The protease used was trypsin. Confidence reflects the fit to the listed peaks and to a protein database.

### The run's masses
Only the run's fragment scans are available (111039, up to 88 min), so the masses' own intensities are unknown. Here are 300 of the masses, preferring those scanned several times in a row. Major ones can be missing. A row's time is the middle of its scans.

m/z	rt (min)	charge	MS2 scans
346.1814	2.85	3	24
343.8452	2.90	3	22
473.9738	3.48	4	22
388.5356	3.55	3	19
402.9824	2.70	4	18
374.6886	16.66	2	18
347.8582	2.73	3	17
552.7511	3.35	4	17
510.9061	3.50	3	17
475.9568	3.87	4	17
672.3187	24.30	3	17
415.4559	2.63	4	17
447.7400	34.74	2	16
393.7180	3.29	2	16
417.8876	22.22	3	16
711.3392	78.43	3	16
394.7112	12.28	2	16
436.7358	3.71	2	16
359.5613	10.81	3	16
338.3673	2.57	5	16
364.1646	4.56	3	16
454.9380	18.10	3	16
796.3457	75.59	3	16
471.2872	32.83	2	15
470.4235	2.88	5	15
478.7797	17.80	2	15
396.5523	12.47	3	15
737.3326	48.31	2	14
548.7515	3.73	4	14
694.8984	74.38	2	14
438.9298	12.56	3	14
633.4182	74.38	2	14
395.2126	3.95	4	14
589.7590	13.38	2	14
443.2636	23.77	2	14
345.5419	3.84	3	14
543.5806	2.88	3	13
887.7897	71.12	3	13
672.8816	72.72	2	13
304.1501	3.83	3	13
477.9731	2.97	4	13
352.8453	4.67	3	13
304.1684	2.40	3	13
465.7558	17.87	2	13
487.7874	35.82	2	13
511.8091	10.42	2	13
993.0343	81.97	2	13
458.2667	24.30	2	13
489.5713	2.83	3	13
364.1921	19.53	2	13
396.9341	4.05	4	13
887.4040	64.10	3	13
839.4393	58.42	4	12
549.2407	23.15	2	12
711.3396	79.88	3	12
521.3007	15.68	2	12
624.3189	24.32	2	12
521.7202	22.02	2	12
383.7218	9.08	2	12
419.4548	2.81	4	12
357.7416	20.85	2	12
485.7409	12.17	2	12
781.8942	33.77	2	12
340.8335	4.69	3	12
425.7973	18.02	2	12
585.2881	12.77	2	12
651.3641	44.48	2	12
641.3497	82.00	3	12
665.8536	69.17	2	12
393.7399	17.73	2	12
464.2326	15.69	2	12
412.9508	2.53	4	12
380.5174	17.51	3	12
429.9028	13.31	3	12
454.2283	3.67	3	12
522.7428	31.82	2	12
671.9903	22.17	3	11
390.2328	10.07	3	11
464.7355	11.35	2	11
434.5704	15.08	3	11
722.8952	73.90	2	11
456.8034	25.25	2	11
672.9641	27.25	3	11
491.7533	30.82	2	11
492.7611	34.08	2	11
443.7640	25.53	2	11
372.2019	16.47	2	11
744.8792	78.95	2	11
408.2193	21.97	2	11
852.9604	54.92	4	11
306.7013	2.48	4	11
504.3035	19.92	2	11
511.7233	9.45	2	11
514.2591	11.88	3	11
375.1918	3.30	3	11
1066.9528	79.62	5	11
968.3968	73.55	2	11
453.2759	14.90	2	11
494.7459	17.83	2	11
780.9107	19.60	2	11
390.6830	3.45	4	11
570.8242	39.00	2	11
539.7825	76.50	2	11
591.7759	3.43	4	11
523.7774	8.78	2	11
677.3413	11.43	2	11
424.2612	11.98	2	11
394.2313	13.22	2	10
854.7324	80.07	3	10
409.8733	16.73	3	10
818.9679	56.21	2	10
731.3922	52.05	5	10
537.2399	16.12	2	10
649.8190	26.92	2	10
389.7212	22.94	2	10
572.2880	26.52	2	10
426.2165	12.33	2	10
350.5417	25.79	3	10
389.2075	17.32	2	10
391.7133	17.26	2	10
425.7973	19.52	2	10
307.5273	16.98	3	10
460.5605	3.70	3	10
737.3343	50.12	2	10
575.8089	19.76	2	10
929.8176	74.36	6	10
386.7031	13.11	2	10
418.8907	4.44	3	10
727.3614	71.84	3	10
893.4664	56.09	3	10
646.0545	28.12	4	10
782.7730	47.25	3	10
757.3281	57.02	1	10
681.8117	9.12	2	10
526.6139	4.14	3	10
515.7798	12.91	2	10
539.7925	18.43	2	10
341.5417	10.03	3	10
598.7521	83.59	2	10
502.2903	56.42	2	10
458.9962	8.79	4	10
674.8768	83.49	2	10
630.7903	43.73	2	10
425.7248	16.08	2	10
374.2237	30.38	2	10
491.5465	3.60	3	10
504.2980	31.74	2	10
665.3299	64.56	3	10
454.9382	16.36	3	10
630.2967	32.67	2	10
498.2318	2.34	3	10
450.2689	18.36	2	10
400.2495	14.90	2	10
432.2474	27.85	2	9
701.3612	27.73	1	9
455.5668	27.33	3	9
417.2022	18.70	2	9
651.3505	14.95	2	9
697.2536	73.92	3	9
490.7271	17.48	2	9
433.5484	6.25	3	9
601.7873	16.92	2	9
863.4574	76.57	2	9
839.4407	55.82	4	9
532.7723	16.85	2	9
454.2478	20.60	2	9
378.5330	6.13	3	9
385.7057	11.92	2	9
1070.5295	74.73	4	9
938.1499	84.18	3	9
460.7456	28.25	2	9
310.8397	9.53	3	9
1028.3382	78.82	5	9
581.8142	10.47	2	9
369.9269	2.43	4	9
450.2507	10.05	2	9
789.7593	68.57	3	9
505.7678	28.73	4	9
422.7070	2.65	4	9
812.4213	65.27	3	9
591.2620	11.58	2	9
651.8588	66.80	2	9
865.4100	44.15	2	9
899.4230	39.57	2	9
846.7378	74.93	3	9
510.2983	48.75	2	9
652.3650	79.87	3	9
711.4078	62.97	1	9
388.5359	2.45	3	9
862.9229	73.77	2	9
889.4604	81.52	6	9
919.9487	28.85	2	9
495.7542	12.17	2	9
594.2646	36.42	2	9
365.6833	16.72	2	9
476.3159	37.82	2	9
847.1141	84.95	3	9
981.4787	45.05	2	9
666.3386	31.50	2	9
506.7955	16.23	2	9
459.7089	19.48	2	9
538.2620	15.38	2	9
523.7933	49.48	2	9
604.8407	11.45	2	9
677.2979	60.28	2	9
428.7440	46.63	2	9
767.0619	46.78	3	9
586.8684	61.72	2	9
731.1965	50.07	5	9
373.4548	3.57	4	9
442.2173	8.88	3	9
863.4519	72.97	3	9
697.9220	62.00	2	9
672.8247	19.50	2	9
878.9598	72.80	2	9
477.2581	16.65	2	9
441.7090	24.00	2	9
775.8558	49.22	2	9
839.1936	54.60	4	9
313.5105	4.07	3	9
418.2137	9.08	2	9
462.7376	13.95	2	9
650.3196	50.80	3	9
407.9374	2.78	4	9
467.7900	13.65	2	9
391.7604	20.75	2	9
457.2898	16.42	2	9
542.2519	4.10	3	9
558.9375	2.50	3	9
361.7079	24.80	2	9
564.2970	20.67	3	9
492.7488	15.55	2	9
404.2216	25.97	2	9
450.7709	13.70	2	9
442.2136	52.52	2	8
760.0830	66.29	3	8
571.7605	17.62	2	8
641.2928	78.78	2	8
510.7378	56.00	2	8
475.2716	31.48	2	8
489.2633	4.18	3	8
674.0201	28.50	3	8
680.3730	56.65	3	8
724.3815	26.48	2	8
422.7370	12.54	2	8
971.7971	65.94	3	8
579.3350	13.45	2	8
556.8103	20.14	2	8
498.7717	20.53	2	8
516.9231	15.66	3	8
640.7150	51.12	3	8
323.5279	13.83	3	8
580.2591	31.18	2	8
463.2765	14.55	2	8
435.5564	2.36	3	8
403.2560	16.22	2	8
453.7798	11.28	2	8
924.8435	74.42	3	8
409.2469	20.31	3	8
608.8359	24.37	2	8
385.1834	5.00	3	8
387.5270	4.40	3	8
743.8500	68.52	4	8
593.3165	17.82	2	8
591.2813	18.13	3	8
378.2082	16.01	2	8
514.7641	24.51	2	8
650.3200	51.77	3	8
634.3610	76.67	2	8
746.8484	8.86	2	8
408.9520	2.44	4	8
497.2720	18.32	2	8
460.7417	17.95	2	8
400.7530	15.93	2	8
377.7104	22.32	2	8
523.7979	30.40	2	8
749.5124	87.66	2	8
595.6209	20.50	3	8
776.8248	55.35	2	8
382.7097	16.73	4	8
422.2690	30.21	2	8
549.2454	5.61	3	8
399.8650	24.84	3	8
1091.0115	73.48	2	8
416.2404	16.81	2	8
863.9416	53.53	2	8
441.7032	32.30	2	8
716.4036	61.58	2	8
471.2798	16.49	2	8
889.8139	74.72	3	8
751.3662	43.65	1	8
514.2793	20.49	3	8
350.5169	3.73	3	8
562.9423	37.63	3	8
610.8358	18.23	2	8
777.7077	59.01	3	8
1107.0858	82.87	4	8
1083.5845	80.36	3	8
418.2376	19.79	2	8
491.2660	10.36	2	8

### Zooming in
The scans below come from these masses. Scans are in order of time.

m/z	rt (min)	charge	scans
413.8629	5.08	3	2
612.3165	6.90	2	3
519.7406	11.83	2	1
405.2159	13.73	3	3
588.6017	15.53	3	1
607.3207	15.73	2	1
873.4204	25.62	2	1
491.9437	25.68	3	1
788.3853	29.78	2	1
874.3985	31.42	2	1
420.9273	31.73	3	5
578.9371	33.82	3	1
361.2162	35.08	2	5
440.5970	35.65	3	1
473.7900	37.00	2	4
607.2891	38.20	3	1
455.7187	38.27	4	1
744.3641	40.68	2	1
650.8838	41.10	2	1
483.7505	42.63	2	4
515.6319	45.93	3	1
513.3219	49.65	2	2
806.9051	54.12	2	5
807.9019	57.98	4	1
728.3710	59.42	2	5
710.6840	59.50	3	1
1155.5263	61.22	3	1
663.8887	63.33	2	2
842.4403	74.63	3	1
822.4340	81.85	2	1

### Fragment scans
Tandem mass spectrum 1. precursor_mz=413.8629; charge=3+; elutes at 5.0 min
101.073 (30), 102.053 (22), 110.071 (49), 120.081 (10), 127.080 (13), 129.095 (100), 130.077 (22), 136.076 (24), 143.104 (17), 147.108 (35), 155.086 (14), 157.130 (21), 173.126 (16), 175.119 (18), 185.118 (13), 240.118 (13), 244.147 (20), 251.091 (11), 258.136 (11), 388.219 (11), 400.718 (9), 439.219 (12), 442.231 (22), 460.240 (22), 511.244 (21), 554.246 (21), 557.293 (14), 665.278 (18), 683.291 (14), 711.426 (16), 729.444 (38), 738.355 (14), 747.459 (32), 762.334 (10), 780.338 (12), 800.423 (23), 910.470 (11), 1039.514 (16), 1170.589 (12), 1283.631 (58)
Top hit: KTETPEDYEK
Assignment confidence: 0.90
What each peak is:
439.219	y3 +YEK
554.246	y4 +D
683.291	y5 +E
780.338	y6 +P
460.240	b4
557.293	b5 +P
665.278	y5-H2O
762.334	y6-H2O
442.231	b4-H2O
136.076	Imm-Y

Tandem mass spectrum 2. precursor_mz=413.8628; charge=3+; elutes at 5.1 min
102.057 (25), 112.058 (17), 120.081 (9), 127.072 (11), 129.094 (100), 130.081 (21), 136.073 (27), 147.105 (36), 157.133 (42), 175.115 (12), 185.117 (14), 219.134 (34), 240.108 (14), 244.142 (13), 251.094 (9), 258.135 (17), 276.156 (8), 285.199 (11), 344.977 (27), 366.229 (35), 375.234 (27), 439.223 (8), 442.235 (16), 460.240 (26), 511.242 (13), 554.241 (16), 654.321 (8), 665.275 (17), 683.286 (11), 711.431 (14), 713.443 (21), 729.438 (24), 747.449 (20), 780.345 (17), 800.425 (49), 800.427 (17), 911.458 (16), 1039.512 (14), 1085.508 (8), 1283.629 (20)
Same precursor as scan 1 and at about the same time. Recurring here: that scan's b4, y3, y4, y5 and y6.
Top hit: KTETPEDYEK
Assignment confidence: 0.99
What each peak is:
276.156	y2 +EK
439.223	y3 +Y
554.241	y4 +D
683.286	y5 +E
780.345	y6 +P
460.240	b4
665.275	y5-H2O
442.235	b4-H2O
102.057	Imm-E
136.073	Imm-Y

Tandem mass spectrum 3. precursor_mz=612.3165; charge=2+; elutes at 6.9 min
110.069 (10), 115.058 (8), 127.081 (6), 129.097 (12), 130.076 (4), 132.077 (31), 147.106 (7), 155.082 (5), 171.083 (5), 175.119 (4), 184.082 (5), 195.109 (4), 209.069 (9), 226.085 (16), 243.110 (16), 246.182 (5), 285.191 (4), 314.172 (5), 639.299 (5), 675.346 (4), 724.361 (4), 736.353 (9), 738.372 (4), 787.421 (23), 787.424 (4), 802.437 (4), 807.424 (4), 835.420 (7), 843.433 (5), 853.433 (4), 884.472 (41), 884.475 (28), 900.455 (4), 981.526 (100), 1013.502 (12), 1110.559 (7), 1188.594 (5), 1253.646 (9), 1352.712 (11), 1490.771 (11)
Top hit: NQPPPSVEEVK
Assignment confidence: 0.90
What each peak is:
246.182	y2 +VK
787.421	y7
884.472	y8 +P
981.526	y9 +P
243.110	b2 +NQ
226.085	b2-NH3
639.299	int PPSVEE

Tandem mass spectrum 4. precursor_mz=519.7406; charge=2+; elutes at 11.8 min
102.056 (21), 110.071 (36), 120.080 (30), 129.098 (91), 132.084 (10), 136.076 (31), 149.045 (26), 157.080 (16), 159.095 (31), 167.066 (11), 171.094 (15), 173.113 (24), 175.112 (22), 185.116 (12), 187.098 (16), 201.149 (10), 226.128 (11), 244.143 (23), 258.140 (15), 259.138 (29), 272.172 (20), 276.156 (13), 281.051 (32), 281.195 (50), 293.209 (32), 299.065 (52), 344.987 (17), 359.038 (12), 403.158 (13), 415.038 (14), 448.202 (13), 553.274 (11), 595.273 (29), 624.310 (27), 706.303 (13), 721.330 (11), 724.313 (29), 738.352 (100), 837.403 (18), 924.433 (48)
Top hit: NSLEFGDEK
Assignment confidence: 0.99
What each peak is:
276.156	y2 +EK
448.202	y4 +GD
595.273	y5 +F
724.313	y6 +E
837.403	y7 +L
924.433	y8 +S
706.303	y6-H2O
102.056	Imm-E
120.080	Imm-F

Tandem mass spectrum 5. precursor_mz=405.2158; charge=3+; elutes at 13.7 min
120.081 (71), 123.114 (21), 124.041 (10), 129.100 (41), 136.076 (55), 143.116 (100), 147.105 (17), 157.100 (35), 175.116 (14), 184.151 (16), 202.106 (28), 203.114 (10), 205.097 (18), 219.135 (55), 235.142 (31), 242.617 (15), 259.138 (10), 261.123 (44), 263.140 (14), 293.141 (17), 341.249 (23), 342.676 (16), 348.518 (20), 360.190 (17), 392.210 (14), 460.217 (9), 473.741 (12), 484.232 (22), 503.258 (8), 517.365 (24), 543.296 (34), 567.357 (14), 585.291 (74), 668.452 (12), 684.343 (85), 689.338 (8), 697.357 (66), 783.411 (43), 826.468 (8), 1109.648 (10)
Top hit: GIPYVVTHDGR
Assignment confidence: 0.99
What each peak is:
484.232	y4
242.617	y4^2+
293.141	y5^2+ +T
684.343	y6 +V
342.676	y6^2+
783.411	y7 +V
392.210	y7^2+
473.741	y8^2+ +Y
143.116	a2
360.190	int PYV
136.076	Imm-Y

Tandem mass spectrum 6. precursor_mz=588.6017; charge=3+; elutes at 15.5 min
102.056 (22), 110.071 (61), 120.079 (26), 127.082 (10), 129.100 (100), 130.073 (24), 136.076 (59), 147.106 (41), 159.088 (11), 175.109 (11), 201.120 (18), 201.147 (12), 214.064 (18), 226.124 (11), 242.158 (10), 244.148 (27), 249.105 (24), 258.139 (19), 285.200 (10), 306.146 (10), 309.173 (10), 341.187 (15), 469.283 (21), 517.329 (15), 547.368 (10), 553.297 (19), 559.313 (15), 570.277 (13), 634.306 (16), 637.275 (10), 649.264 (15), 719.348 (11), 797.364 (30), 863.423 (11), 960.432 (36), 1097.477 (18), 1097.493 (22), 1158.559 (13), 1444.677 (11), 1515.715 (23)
Top hit: TM(ox)AAYLHYYAASEEK
Assignment confidence: 0.90
What each peak is:
634.306	y6
797.364	y7 +Y
960.432	y8 +Y
1097.493	y9 +H
1444.677	y12 +AYL
1515.715	y13 +A
306.146	int AAY
102.056	Imm-E
110.071	Imm-H
136.076	Imm-Y

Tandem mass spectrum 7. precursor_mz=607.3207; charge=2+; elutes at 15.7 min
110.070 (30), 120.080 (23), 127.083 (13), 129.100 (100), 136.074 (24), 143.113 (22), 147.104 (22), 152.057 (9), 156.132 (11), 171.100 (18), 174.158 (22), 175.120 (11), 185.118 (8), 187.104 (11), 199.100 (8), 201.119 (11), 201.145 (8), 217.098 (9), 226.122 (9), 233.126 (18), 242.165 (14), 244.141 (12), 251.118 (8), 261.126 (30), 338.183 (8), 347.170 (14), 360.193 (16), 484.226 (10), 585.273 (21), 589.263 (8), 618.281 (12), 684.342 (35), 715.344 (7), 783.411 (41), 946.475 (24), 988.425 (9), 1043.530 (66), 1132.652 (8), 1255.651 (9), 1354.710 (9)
The same neutral mass as scan 5, at another charge, but 2 min later. The peaks in common include scan 5's y4, y6 and y7.
Top hit: GIPYVVTHDGR
Assignment confidence: 0.99
What each peak is:
175.120	y1 +R
347.170	y3 +DG
484.226	y4 +H
585.273	y5 +T
684.342	y6 +V
783.411	y7 +V
946.475	y8 +Y
1043.530	y9 +P
338.183	int VTH
360.193	int PYV
110.070	Imm-H
136.074	Imm-Y

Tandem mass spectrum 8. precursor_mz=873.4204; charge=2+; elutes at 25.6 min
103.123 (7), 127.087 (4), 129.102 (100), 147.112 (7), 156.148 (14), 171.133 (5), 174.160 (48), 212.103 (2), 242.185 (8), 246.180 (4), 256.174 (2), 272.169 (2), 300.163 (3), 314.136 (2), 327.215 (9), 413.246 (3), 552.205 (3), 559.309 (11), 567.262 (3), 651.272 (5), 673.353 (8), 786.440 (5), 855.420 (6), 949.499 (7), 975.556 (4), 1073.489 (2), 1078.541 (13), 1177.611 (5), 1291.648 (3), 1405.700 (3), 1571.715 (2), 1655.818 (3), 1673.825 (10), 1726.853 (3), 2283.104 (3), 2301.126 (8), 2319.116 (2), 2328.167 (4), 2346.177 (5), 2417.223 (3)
Top hit: GPGENNVEYINPTDVK
Assignment confidence: 0.99
What each peak is:
147.112	y1 +K
246.180	y2 +V
559.309	y5 +PTD
673.353	y6 +N
786.440	y7 +I
949.499	y8 +Y
1078.541	y9 +E
1177.611	y10 +V
1291.648	y11 +N
1405.700	y12 +N
212.103	b3 +GPG
1073.489	b10
129.102	y1-H2O
552.205	b6-NH3
651.272	b7-NH3
127.087	a2
314.136	int PTD

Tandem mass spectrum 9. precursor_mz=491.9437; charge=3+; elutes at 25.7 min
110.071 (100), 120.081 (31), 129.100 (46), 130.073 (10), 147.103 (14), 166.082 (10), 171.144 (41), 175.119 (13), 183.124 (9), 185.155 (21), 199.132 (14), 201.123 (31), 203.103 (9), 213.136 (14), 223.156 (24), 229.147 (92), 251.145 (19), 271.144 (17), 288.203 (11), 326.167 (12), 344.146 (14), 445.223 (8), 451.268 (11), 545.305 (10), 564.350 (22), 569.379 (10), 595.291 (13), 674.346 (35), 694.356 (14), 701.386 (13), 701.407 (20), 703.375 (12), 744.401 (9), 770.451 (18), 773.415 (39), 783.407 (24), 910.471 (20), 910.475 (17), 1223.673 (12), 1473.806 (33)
Top hit: HISILHVEQEIR
Assignment confidence: 0.50
Next best: HISILHVEQELR [0.50]
These differ only by I and L, which have the same mass.
What each peak is for the first candidate:
175.119	y1 +R
288.203	y2 +I
545.305	y4 +QE
674.346	y5 +E
773.415	y6 +V
910.475	y7 +H
1223.673	y10 +SIL
451.268	b4
564.350	b5 +L
701.407	b6 +H
223.156	a2
110.071	Imm-H

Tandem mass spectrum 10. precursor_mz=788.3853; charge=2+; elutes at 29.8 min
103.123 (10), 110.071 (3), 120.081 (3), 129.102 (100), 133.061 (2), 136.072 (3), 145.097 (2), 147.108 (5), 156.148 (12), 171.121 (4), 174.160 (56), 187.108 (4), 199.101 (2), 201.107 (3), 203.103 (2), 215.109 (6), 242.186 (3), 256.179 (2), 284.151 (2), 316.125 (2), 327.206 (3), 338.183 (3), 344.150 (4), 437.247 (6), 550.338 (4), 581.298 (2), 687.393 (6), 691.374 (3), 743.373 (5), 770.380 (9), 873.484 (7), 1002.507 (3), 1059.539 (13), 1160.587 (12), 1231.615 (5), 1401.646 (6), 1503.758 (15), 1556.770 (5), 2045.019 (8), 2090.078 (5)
Top hit: VDEATGEWHIVYR isolated at M+1
Assignment confidence: 0.99
What each peak is:
338.183	y2 +YR
437.247	y3 +V
550.338	y4 +I
687.393	y5 +H
873.484	y6 +W
1002.507	y7 +E
1059.539	y8 +G
1160.587	y9 +T
1231.615	y10 +A
344.150	b3 +VDE
187.108	a2
110.071	Imm-H

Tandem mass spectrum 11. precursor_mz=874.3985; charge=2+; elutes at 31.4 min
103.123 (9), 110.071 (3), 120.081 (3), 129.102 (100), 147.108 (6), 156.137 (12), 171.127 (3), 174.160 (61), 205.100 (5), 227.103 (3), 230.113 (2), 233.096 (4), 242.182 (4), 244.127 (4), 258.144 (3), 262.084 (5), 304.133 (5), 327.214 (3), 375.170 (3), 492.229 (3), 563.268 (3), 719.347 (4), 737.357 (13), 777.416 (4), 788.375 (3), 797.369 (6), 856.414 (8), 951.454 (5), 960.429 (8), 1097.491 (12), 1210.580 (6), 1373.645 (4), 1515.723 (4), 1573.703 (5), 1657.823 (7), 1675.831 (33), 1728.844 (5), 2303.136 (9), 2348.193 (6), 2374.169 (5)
Compared with scan 6, this peptide measures about 16.00 Da lighter. Recurring here: scan 6's y7, y8, y9 and y13.
Top hit: TMAAYLHYYAASEEK
Assignment confidence: 0.90
What each peak is:
492.229	y4
563.268	y5 +A
797.369	y7 +YA
960.429	y8 +Y
1097.491	y9 +H
1210.580	y10 +L
1373.645	y11 +Y
1515.723	y13 +AA
233.096	b2 +TM
304.133	b3 +A
375.170	b4 +A
788.375	b7 +YLH
951.454	b8 +Y
129.102	y1-H2O
258.144	y2-H2O
205.100	a2
110.071	Imm-H

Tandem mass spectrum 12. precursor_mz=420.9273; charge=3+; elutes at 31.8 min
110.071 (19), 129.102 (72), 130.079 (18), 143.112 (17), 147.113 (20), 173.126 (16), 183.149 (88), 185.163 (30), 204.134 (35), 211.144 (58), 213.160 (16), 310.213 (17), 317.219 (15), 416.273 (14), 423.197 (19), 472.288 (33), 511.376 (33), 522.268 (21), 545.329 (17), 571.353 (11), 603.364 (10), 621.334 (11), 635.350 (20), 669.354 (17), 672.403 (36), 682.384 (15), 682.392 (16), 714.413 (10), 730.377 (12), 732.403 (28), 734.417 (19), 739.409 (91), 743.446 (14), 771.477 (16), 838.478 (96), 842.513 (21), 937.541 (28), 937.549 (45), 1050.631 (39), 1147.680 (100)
Top hit: LPLVVGHEVIGK
Assignment confidence: 0.99
What each peak is:
147.113	y1 +K
204.134	y2 +G
317.219	y3 +I
545.329	y5 +EV
682.392	y6 +H
739.409	y7 +G
838.478	y8 +V
937.549	y9 +V
1050.631	y10 +L
1147.680	y11 +P
211.144	b2 +LP
129.102	y1-H2O
183.149	a2
185.163	int LV-CO
213.160	int LV
310.213	int PLV
423.197	int VGHE
603.364	int PLVVGH
110.071	Imm-H

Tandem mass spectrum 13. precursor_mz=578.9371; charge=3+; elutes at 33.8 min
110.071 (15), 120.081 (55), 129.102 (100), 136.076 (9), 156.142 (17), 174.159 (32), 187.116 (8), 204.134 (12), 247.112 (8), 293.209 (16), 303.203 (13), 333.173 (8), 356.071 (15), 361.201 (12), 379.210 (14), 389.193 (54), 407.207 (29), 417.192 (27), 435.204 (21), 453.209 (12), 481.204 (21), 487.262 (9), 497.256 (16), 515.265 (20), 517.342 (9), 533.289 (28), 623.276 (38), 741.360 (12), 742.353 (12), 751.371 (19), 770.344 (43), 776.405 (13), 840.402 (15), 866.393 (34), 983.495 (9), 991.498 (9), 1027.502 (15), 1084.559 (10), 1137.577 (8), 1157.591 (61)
Top hit: IHDGEAFVDSMTEVGK
Assignment confidence: 0.90
What each peak is:
204.134	y2 +GK
303.203	y3 +V
533.289	y5 +TE
751.371	y7 +SM
866.393	y8 +D
623.276	b6
770.344	b7 +F
435.204	b8^2+ +V
129.102	y1-H2O
742.353	a7
110.071	Imm-H
120.081	Imm-F

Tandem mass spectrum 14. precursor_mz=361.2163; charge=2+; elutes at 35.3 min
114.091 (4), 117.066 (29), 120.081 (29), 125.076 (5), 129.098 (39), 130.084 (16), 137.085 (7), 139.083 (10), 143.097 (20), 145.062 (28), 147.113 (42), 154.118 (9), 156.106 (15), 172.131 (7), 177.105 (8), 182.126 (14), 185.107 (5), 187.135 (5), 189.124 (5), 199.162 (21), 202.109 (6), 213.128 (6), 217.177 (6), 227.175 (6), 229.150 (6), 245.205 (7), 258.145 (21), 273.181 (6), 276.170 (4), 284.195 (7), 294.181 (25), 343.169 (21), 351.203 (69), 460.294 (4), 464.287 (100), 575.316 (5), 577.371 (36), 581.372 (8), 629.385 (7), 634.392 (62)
Top hit: SGLLGFK
Assignment confidence: 0.99
What each peak is:
147.113	y1 +K
294.181	y2 +F
351.203	y3 +G
464.287	y4 +L
577.371	y5 +L
634.392	y6 +G
145.062	b2 +SG
258.145	b3 +L
575.316	b6 +LGF
130.084	y1-NH3
276.170	y2-H2O
117.066	a2
227.175	int LL
284.195	int GLL
120.081	Imm-F

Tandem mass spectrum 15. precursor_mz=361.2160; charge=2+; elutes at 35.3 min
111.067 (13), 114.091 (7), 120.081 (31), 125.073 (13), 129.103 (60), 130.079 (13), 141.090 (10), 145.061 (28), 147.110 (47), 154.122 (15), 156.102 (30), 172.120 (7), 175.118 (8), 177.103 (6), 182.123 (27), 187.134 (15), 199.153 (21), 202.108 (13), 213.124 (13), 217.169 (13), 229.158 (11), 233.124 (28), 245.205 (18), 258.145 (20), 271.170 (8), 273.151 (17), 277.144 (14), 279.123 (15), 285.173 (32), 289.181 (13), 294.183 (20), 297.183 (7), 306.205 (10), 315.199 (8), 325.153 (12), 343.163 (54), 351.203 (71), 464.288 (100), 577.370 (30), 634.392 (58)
Same precursor as scan 14 and at about the same time. Recurring here: scan 14's b2, b3, y1, y2, y3, y4, y5 and y6.
Top hit: SGLLGFK
Assignment confidence: 0.99
What each peak is:
147.110	y1 +K
294.183	y2 +F
351.203	y3 +G
464.288	y4 +L
577.370	y5 +L
634.392	y6 +G
145.061	b2 +SG
258.145	b3 +L
129.103	y1-H2O
120.081	Imm-F

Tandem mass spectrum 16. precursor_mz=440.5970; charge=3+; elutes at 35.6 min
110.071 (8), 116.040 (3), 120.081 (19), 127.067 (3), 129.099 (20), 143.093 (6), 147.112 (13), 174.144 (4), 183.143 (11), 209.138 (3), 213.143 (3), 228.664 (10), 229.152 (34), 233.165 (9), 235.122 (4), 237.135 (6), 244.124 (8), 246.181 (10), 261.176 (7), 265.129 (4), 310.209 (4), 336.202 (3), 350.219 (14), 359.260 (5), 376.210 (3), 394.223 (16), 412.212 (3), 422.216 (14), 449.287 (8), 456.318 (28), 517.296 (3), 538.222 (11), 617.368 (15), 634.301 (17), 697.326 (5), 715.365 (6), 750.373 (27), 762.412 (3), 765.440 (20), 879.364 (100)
Top hit: LVHVADDIPLVK isolated at M+1
Assignment confidence: 0.99
What each peak is:
147.112	y1 +K
246.181	y2 +V
359.260	y3 +L
456.318	y4 +P
228.664	y4^2+
350.219	b3 +LVH
449.287	b4 +V
750.373	b7 +ADD
229.152	y2-NH3
336.202	int VHV
110.071	Imm-H

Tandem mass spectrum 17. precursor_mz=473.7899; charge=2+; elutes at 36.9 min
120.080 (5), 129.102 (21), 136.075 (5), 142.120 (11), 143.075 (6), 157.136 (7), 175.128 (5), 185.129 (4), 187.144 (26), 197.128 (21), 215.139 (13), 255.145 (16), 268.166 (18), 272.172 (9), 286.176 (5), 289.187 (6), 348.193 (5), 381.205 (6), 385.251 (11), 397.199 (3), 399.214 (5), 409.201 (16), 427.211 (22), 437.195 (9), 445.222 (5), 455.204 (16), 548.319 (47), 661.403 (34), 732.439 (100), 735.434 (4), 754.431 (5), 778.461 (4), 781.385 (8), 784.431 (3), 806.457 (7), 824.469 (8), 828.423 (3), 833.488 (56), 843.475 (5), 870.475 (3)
Top hit: ITALYLPR
Assignment confidence: 0.99
What each peak is:
272.172	y2 +PR
548.319	y4 +YL
661.403	y5 +L
732.439	y6 +A
833.488	y7 +T
215.139	b2 +IT
286.176	b3 +A
255.145	y2-NH3
197.128	b2-H2O
268.166	b3-H2O
187.144	a2
185.129	int AL
348.193	int ALY
136.075	Imm-Y

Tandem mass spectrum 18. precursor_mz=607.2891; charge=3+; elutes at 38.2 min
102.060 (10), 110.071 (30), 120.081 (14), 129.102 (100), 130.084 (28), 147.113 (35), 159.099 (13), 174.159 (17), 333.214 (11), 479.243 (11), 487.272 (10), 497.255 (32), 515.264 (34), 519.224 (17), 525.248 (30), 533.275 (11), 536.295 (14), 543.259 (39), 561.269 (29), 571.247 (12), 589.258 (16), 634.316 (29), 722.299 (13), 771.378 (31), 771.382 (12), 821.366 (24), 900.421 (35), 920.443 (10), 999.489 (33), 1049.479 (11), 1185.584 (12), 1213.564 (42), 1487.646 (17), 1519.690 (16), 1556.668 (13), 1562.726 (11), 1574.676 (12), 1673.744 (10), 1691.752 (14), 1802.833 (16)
Top hit: KEDFDSVVEHWDSVK
Assignment confidence: 0.99
What each peak is:
147.113	y1 +K
333.214	y3 +SV
634.316	y5 +WD
771.378	y6 +H
900.421	y7 +E
999.489	y8 +V
1185.584	y10 +SV
1691.752	y14
722.299	b6
821.366	b7 +V
920.443	b8 +V
1049.479	b9 +E
525.248	b9^2+
1487.646	b12 +HWD
1574.676	b13 +S
1673.744	b14 +V
129.102	y1-H2O
130.084	y1-NH3
1556.668	b13-H2O
110.071	Imm-H
120.081	Imm-F

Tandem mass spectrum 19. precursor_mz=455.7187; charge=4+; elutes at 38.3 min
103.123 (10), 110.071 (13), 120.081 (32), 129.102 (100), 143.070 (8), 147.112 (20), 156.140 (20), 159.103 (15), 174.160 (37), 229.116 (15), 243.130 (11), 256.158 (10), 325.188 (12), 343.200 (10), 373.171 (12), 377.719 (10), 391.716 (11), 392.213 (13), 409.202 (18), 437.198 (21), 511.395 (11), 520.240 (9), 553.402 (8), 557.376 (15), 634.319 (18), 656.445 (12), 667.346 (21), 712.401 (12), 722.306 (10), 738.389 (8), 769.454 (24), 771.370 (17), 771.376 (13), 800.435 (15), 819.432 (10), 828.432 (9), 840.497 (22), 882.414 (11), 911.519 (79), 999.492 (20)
Same neutral mass as scan 18, at another charge and at about the same time. The peaks in common include that scan's b6, y1, y5, y6 and y8.
Top hit: KEDFDSVVEHWDSVK
Assignment confidence: 0.99
What each peak is:
147.112	y1 +K
634.319	y5
771.376	y6 +H
999.492	y8 +VE
373.171	b3 +KED
520.240	b4 +F
722.306	b6 +DS
129.102	y1-H2O
882.414	y7-H2O
110.071	Imm-H
120.081	Imm-F

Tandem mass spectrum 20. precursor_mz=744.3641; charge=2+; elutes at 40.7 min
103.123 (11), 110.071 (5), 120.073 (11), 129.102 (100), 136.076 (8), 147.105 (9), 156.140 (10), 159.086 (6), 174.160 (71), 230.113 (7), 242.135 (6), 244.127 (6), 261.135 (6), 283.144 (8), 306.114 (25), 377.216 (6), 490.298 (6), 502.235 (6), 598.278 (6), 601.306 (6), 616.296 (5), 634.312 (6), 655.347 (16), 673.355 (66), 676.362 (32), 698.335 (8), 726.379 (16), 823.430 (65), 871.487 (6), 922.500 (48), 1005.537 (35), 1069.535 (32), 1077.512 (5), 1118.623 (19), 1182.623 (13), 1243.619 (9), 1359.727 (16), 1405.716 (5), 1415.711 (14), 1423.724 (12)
Top hit: TGM(ox)IM(ox)VFGEITTR
Assignment confidence: 0.99
What each peak is:
377.216	y3 +TTR
490.298	y4 +I
676.362	y6 +GE
823.430	y7 +F
922.500	y8 +V
1069.535	y9 +M(ox)
1182.623	y10 +I
306.114	b3 +TGM(ox)
1005.537	y9-CH4SO
1118.623	y10-CH4SO
502.235	b5-CH4SO
601.306	b6-CH4SO

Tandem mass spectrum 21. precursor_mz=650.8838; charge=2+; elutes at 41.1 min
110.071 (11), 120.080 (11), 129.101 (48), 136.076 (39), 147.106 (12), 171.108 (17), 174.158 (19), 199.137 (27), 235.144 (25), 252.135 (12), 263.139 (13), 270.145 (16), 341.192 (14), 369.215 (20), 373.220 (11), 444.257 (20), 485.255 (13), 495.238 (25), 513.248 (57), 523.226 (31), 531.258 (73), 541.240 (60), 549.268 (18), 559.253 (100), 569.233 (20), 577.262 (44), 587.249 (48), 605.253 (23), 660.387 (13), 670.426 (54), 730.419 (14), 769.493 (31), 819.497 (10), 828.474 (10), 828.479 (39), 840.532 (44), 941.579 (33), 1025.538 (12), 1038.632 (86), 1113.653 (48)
Top hit: VYPTAVILAPTR
Assignment confidence: 0.99
What each peak is:
373.220	y3 +PTR
444.257	y4 +A
670.426	y6 +IL
769.493	y7 +V
840.532	y8 +A
941.579	y9 +T
1038.632	y10 +P
263.139	b2 +VY
235.144	a2
252.135	int PTA-H2O
270.145	int PTA
369.215	int PTAV
136.076	Imm-Y

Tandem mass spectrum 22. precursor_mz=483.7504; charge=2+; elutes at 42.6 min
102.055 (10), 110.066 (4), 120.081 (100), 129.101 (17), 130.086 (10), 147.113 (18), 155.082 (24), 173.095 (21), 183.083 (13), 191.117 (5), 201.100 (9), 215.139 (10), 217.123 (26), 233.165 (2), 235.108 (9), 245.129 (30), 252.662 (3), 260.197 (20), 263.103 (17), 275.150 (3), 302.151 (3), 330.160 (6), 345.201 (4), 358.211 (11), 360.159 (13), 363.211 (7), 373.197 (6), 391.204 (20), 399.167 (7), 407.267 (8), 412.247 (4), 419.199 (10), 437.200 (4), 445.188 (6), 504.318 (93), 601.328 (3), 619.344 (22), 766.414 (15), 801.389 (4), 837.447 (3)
Top hit: EAFDPFIK
Assignment confidence: 0.99
What each peak is:
147.113	y1 +K
260.197	y2 +I
407.267	y3 +F
504.318	y4 +P
252.662	y4^2+
619.344	y5 +D
766.414	y6 +F
837.447	y7 +A
129.101	y1-H2O
130.086	y1-NH3
601.328	y5-H2O
102.055	a1
235.108	int FD-CO
245.129	int PF
263.103	int FD
358.211	int PFI
120.081	Imm-F

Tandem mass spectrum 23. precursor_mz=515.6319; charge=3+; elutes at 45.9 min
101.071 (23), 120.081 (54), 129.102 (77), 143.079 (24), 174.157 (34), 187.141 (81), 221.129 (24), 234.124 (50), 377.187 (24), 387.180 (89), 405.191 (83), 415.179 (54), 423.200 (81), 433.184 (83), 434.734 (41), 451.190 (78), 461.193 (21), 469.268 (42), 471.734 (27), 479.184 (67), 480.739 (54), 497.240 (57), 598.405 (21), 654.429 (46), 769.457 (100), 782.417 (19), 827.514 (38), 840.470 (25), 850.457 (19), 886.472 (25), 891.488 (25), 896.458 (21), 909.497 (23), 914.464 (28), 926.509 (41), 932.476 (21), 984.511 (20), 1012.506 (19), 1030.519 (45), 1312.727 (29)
Top hit: TLQFDITQVVRPK
Assignment confidence: 0.60
Next best: something unlisted [0.40]
What each peak is:
598.405	y5
827.514	y7 +TQ
129.102	y1-H2O
1312.727	y11-H2O
187.141	a2
101.071	Imm-Q
120.081	Imm-F

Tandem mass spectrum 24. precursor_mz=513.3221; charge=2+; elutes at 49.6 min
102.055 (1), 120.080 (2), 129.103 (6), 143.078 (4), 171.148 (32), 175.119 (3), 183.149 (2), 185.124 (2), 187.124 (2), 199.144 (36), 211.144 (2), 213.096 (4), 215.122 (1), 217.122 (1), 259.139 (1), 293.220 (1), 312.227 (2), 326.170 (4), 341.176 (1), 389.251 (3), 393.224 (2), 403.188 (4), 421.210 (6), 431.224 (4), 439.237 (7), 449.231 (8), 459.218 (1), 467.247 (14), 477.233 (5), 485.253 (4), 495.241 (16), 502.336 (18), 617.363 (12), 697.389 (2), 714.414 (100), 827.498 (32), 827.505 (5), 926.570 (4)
Top hit: VVLPDILTR
Assignment confidence: 0.99
What each peak is:
175.119	y1 +R
389.251	y3 +LT
502.336	y4 +I
617.363	y5 +D
714.414	y6 +P
827.498	y7 +L
926.570	y8 +V
199.144	b2 +VV
312.227	b3 +L
259.139	y2-NH3
697.389	y6-NH3
171.148	a2
183.149	int LP-CO
211.144	int LP
326.170	int LPD

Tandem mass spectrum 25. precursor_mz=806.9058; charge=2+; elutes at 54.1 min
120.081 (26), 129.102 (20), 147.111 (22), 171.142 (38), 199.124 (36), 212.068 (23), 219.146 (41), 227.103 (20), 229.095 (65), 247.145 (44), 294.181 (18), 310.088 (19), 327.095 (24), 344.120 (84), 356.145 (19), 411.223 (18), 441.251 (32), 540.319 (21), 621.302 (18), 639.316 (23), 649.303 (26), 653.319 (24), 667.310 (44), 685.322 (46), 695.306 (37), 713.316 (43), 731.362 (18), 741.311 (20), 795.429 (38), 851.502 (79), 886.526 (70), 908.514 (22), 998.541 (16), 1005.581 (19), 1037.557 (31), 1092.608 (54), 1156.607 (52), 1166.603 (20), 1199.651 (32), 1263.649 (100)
Top hit: unidentified

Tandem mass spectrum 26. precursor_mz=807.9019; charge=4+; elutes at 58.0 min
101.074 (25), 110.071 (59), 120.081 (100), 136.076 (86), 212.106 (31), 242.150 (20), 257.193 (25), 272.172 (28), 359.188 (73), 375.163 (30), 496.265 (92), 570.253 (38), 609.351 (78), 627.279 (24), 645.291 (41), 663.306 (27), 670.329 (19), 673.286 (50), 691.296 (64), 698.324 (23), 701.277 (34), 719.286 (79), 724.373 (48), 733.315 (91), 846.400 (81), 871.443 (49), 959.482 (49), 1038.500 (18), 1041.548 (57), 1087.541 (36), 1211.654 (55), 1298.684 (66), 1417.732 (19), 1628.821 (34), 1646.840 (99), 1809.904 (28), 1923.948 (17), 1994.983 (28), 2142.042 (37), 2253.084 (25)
Top hit: KDDPNYILQFANYPNHSGLGLFDIHSPR
Assignment confidence: 0.99
What each peak is:
272.172	y2 +PR
496.265	y4 +HS
609.351	y5 +I
724.373	y6 +D
871.443	y7 +F
1041.548	y9 +GL
1211.654	y11 +GL
1298.684	y12 +S
1646.840	y15 +PNH
1809.904	y16 +Y
1923.948	y17 +N
1994.983	y18 +A
2142.042	y19 +F
570.253	b5
733.315	b6 +Y
846.400	b7 +I
959.482	b8 +L
1087.541	b9 +Q
1417.732	y13-H2O
1628.821	y15-H2O
2253.084	y20-NH3
242.150	int LQ
375.163	int PNY
110.071	Imm-H
120.081	Imm-F
136.076	Imm-Y

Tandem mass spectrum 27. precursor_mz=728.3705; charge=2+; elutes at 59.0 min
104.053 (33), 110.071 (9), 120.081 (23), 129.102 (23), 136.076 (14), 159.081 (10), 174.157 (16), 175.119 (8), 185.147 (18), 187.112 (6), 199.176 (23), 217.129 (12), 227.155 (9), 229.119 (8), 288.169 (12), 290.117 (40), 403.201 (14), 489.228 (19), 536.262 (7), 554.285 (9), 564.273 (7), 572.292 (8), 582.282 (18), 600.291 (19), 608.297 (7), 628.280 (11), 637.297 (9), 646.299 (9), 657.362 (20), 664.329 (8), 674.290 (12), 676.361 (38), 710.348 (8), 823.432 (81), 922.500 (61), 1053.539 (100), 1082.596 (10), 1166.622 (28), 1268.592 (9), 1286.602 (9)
Against scan 20, the neutral mass is about 31.99 Da lighter. Shared peaks include that scan's y6, y7 and y8.
Top hit: TGMIMVFGEITTR
Assignment confidence: 0.99
What each peak is:
175.119	y1 +R
676.361	y6
823.432	y7 +F
922.500	y8 +V
1053.539	y9 +M
1166.622	y10 +I
290.117	b3 +TGM
403.201	b4 +I
104.053	Imm-M
120.081	Imm-F

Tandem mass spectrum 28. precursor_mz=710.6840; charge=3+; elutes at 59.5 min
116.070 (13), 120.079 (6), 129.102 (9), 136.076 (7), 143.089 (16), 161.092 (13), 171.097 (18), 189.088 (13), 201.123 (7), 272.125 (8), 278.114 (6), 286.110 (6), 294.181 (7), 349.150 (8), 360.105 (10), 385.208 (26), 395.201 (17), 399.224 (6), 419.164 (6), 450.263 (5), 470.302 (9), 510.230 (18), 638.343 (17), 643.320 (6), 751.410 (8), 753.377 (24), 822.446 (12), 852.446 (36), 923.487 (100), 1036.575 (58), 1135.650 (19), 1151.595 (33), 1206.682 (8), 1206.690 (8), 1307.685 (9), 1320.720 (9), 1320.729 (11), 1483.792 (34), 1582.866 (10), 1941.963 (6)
Top hit: STDDEVYNAVITALKN(deam)GYR
Assignment confidence: 0.99
What each peak is:
395.201	y3 +GYR
510.230	y4 +N(deam)
751.410	y6 +LK
822.446	y7 +A
923.487	y8 +T
1036.575	y9 +I
1135.650	y10 +V
1206.682	y11 +A
1320.729	y12 +N
1483.792	y13 +Y
1582.866	y14 +V
1941.963	y17 +DDE
189.088	b2 +ST
161.092	a2
278.114	int YN
349.150	int YNA
360.105	int DDE
136.076	Imm-Y

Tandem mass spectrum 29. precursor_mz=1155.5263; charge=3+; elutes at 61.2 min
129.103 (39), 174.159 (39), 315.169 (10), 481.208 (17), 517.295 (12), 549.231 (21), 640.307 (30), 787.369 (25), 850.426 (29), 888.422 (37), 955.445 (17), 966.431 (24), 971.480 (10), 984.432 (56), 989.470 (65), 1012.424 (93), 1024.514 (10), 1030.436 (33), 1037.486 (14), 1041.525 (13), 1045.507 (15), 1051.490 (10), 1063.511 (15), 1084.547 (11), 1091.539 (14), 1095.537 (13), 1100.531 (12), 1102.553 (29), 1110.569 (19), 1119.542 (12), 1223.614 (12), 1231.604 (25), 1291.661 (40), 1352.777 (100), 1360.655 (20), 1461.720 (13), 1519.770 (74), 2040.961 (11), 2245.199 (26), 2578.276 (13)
Top hit: TANSESIANAHSELLDYDATEEITTFGSSFSR isolated at M+1
Assignment confidence: 0.45
Next best: TAN(deam)SESIANAHSELLDYDATEEITTFGSSFSR [0.20]; TANSESIAN(deam)AHSELLDYDATEEITTFGSSFSR [0.20]
Either deamidation, or the instrument picked a heavier isotope.
What each peak is for the first candidate:
640.307	y6
787.369	y7 +F
989.470	y9 +TT
1102.553	y10 +I
1231.604	y11 +E
1360.655	y12 +E
888.422	b9
966.431	b18^2+
1084.547	y10-H2O

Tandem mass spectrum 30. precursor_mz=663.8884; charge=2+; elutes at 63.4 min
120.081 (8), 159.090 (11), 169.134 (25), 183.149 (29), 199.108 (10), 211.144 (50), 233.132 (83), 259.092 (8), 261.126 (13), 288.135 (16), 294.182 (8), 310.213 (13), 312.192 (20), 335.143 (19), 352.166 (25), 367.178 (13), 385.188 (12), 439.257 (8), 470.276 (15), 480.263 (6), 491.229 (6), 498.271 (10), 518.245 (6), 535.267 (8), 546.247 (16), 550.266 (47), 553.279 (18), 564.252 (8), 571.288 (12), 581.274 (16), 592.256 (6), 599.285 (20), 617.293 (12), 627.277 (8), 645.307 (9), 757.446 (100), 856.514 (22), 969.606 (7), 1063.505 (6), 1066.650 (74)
Top hit: M(ox)LPLVPLLDATK
Assignment confidence: 0.90
What each peak is:
757.446	y7
856.514	y8 +V
969.606	y9 +L
1066.650	y10 +P
261.126	b2 +M(ox)L
294.182	b3-CH4SO
233.132	a2
310.213	int PLV
439.257	int PLLD

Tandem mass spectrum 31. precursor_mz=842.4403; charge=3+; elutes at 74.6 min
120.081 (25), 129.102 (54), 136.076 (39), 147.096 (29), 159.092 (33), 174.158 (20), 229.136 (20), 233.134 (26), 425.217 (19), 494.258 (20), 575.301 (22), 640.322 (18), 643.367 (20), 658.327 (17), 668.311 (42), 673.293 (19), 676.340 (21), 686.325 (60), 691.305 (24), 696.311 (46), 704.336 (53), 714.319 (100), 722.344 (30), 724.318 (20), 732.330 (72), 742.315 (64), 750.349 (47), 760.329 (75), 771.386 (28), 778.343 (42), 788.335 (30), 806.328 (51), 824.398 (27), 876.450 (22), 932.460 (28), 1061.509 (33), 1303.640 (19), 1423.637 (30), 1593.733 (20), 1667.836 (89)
Top hit: LGIDVSVATPPGIELEDEIVEEAK isolated at M+2
Assignment confidence: 0.60
Next best: something unlisted [0.40]
What each peak is:
575.301	y5
932.460	y8 +DEI
1061.509	y9 +E
1303.640	y11 +EL
1667.836	y15
129.102	y1-H2O
876.450	y16-NH3^2+

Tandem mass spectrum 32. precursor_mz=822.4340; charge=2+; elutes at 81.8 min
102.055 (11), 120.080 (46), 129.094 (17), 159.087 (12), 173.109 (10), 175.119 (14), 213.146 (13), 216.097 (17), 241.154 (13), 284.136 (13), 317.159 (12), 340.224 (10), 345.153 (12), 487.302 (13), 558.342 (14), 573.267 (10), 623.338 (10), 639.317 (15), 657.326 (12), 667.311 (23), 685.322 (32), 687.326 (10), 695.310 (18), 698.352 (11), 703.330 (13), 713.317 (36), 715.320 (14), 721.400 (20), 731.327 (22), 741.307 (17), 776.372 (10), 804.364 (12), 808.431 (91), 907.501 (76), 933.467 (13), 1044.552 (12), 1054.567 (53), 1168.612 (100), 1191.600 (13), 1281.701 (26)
Top hit: GGTFLNFVSYAAGALR
Assignment confidence: 0.99
What each peak is:
175.119	y1 +R
487.302	y5
558.342	y6 +A
721.400	y7 +Y
808.431	y8 +S
907.501	y9 +V
1054.567	y10 +F
1168.612	y11 +N
1281.701	y12 +L
216.097	b3 +GGT
345.153	b4-H2O
573.267	b6-NH3
120.080	Imm-F

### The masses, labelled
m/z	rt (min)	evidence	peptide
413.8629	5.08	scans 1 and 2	KTETPEDYEK
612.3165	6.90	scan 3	NQPPPSVEEVK
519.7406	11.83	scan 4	NSLEFGDEK
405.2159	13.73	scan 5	GIPYVVTHDGR
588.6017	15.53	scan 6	TM(ox)AAYLHYYAASEEK
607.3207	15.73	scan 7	GIPYVVTHDGR
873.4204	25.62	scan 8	GPGENNVEYINPTDVK
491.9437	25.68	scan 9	HISILHVEQEIR (I or L uncertain)
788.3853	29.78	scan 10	VDEATGEWHIVYR isolated at M+1
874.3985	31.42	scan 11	TMAAYLHYYAASEEK
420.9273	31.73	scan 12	LPLVVGHEVIGK
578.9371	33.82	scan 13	IHDGEAFVDSMTEVGK
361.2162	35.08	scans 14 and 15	SGLLGFK
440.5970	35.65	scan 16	LVHVADDIPLVK isolated at M+1
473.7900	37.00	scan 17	ITALYLPR
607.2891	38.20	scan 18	KEDFDSVVEHWDSVK
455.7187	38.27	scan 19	KEDFDSVVEHWDSVK
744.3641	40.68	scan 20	TGM(ox)IM(ox)VFGEITTR
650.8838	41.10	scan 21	VYPTAVILAPTR
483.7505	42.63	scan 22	EAFDPFIK
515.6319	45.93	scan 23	TLQFDITQVVRPK (uncertain)
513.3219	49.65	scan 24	VVLPDILTR
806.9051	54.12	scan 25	unlabelled
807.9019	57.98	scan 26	KDDPNYILQFANYPNHSGLGLFDIHSPR
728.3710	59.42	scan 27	TGMIMVFGEITTR
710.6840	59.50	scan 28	STDDEVYNAVITALKN(deam)GYR
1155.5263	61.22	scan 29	TANSESIANAHSELLDYDATEEITTFGSSFSR isolated at M+1 (uncertain)
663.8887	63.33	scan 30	M(ox)LPLVPLLDATK
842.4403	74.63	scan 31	LGIDVSVATPPGIELEDEIVEEAK isolated at M+2 (uncertain)
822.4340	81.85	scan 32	GGTFLNFVSYAAGALR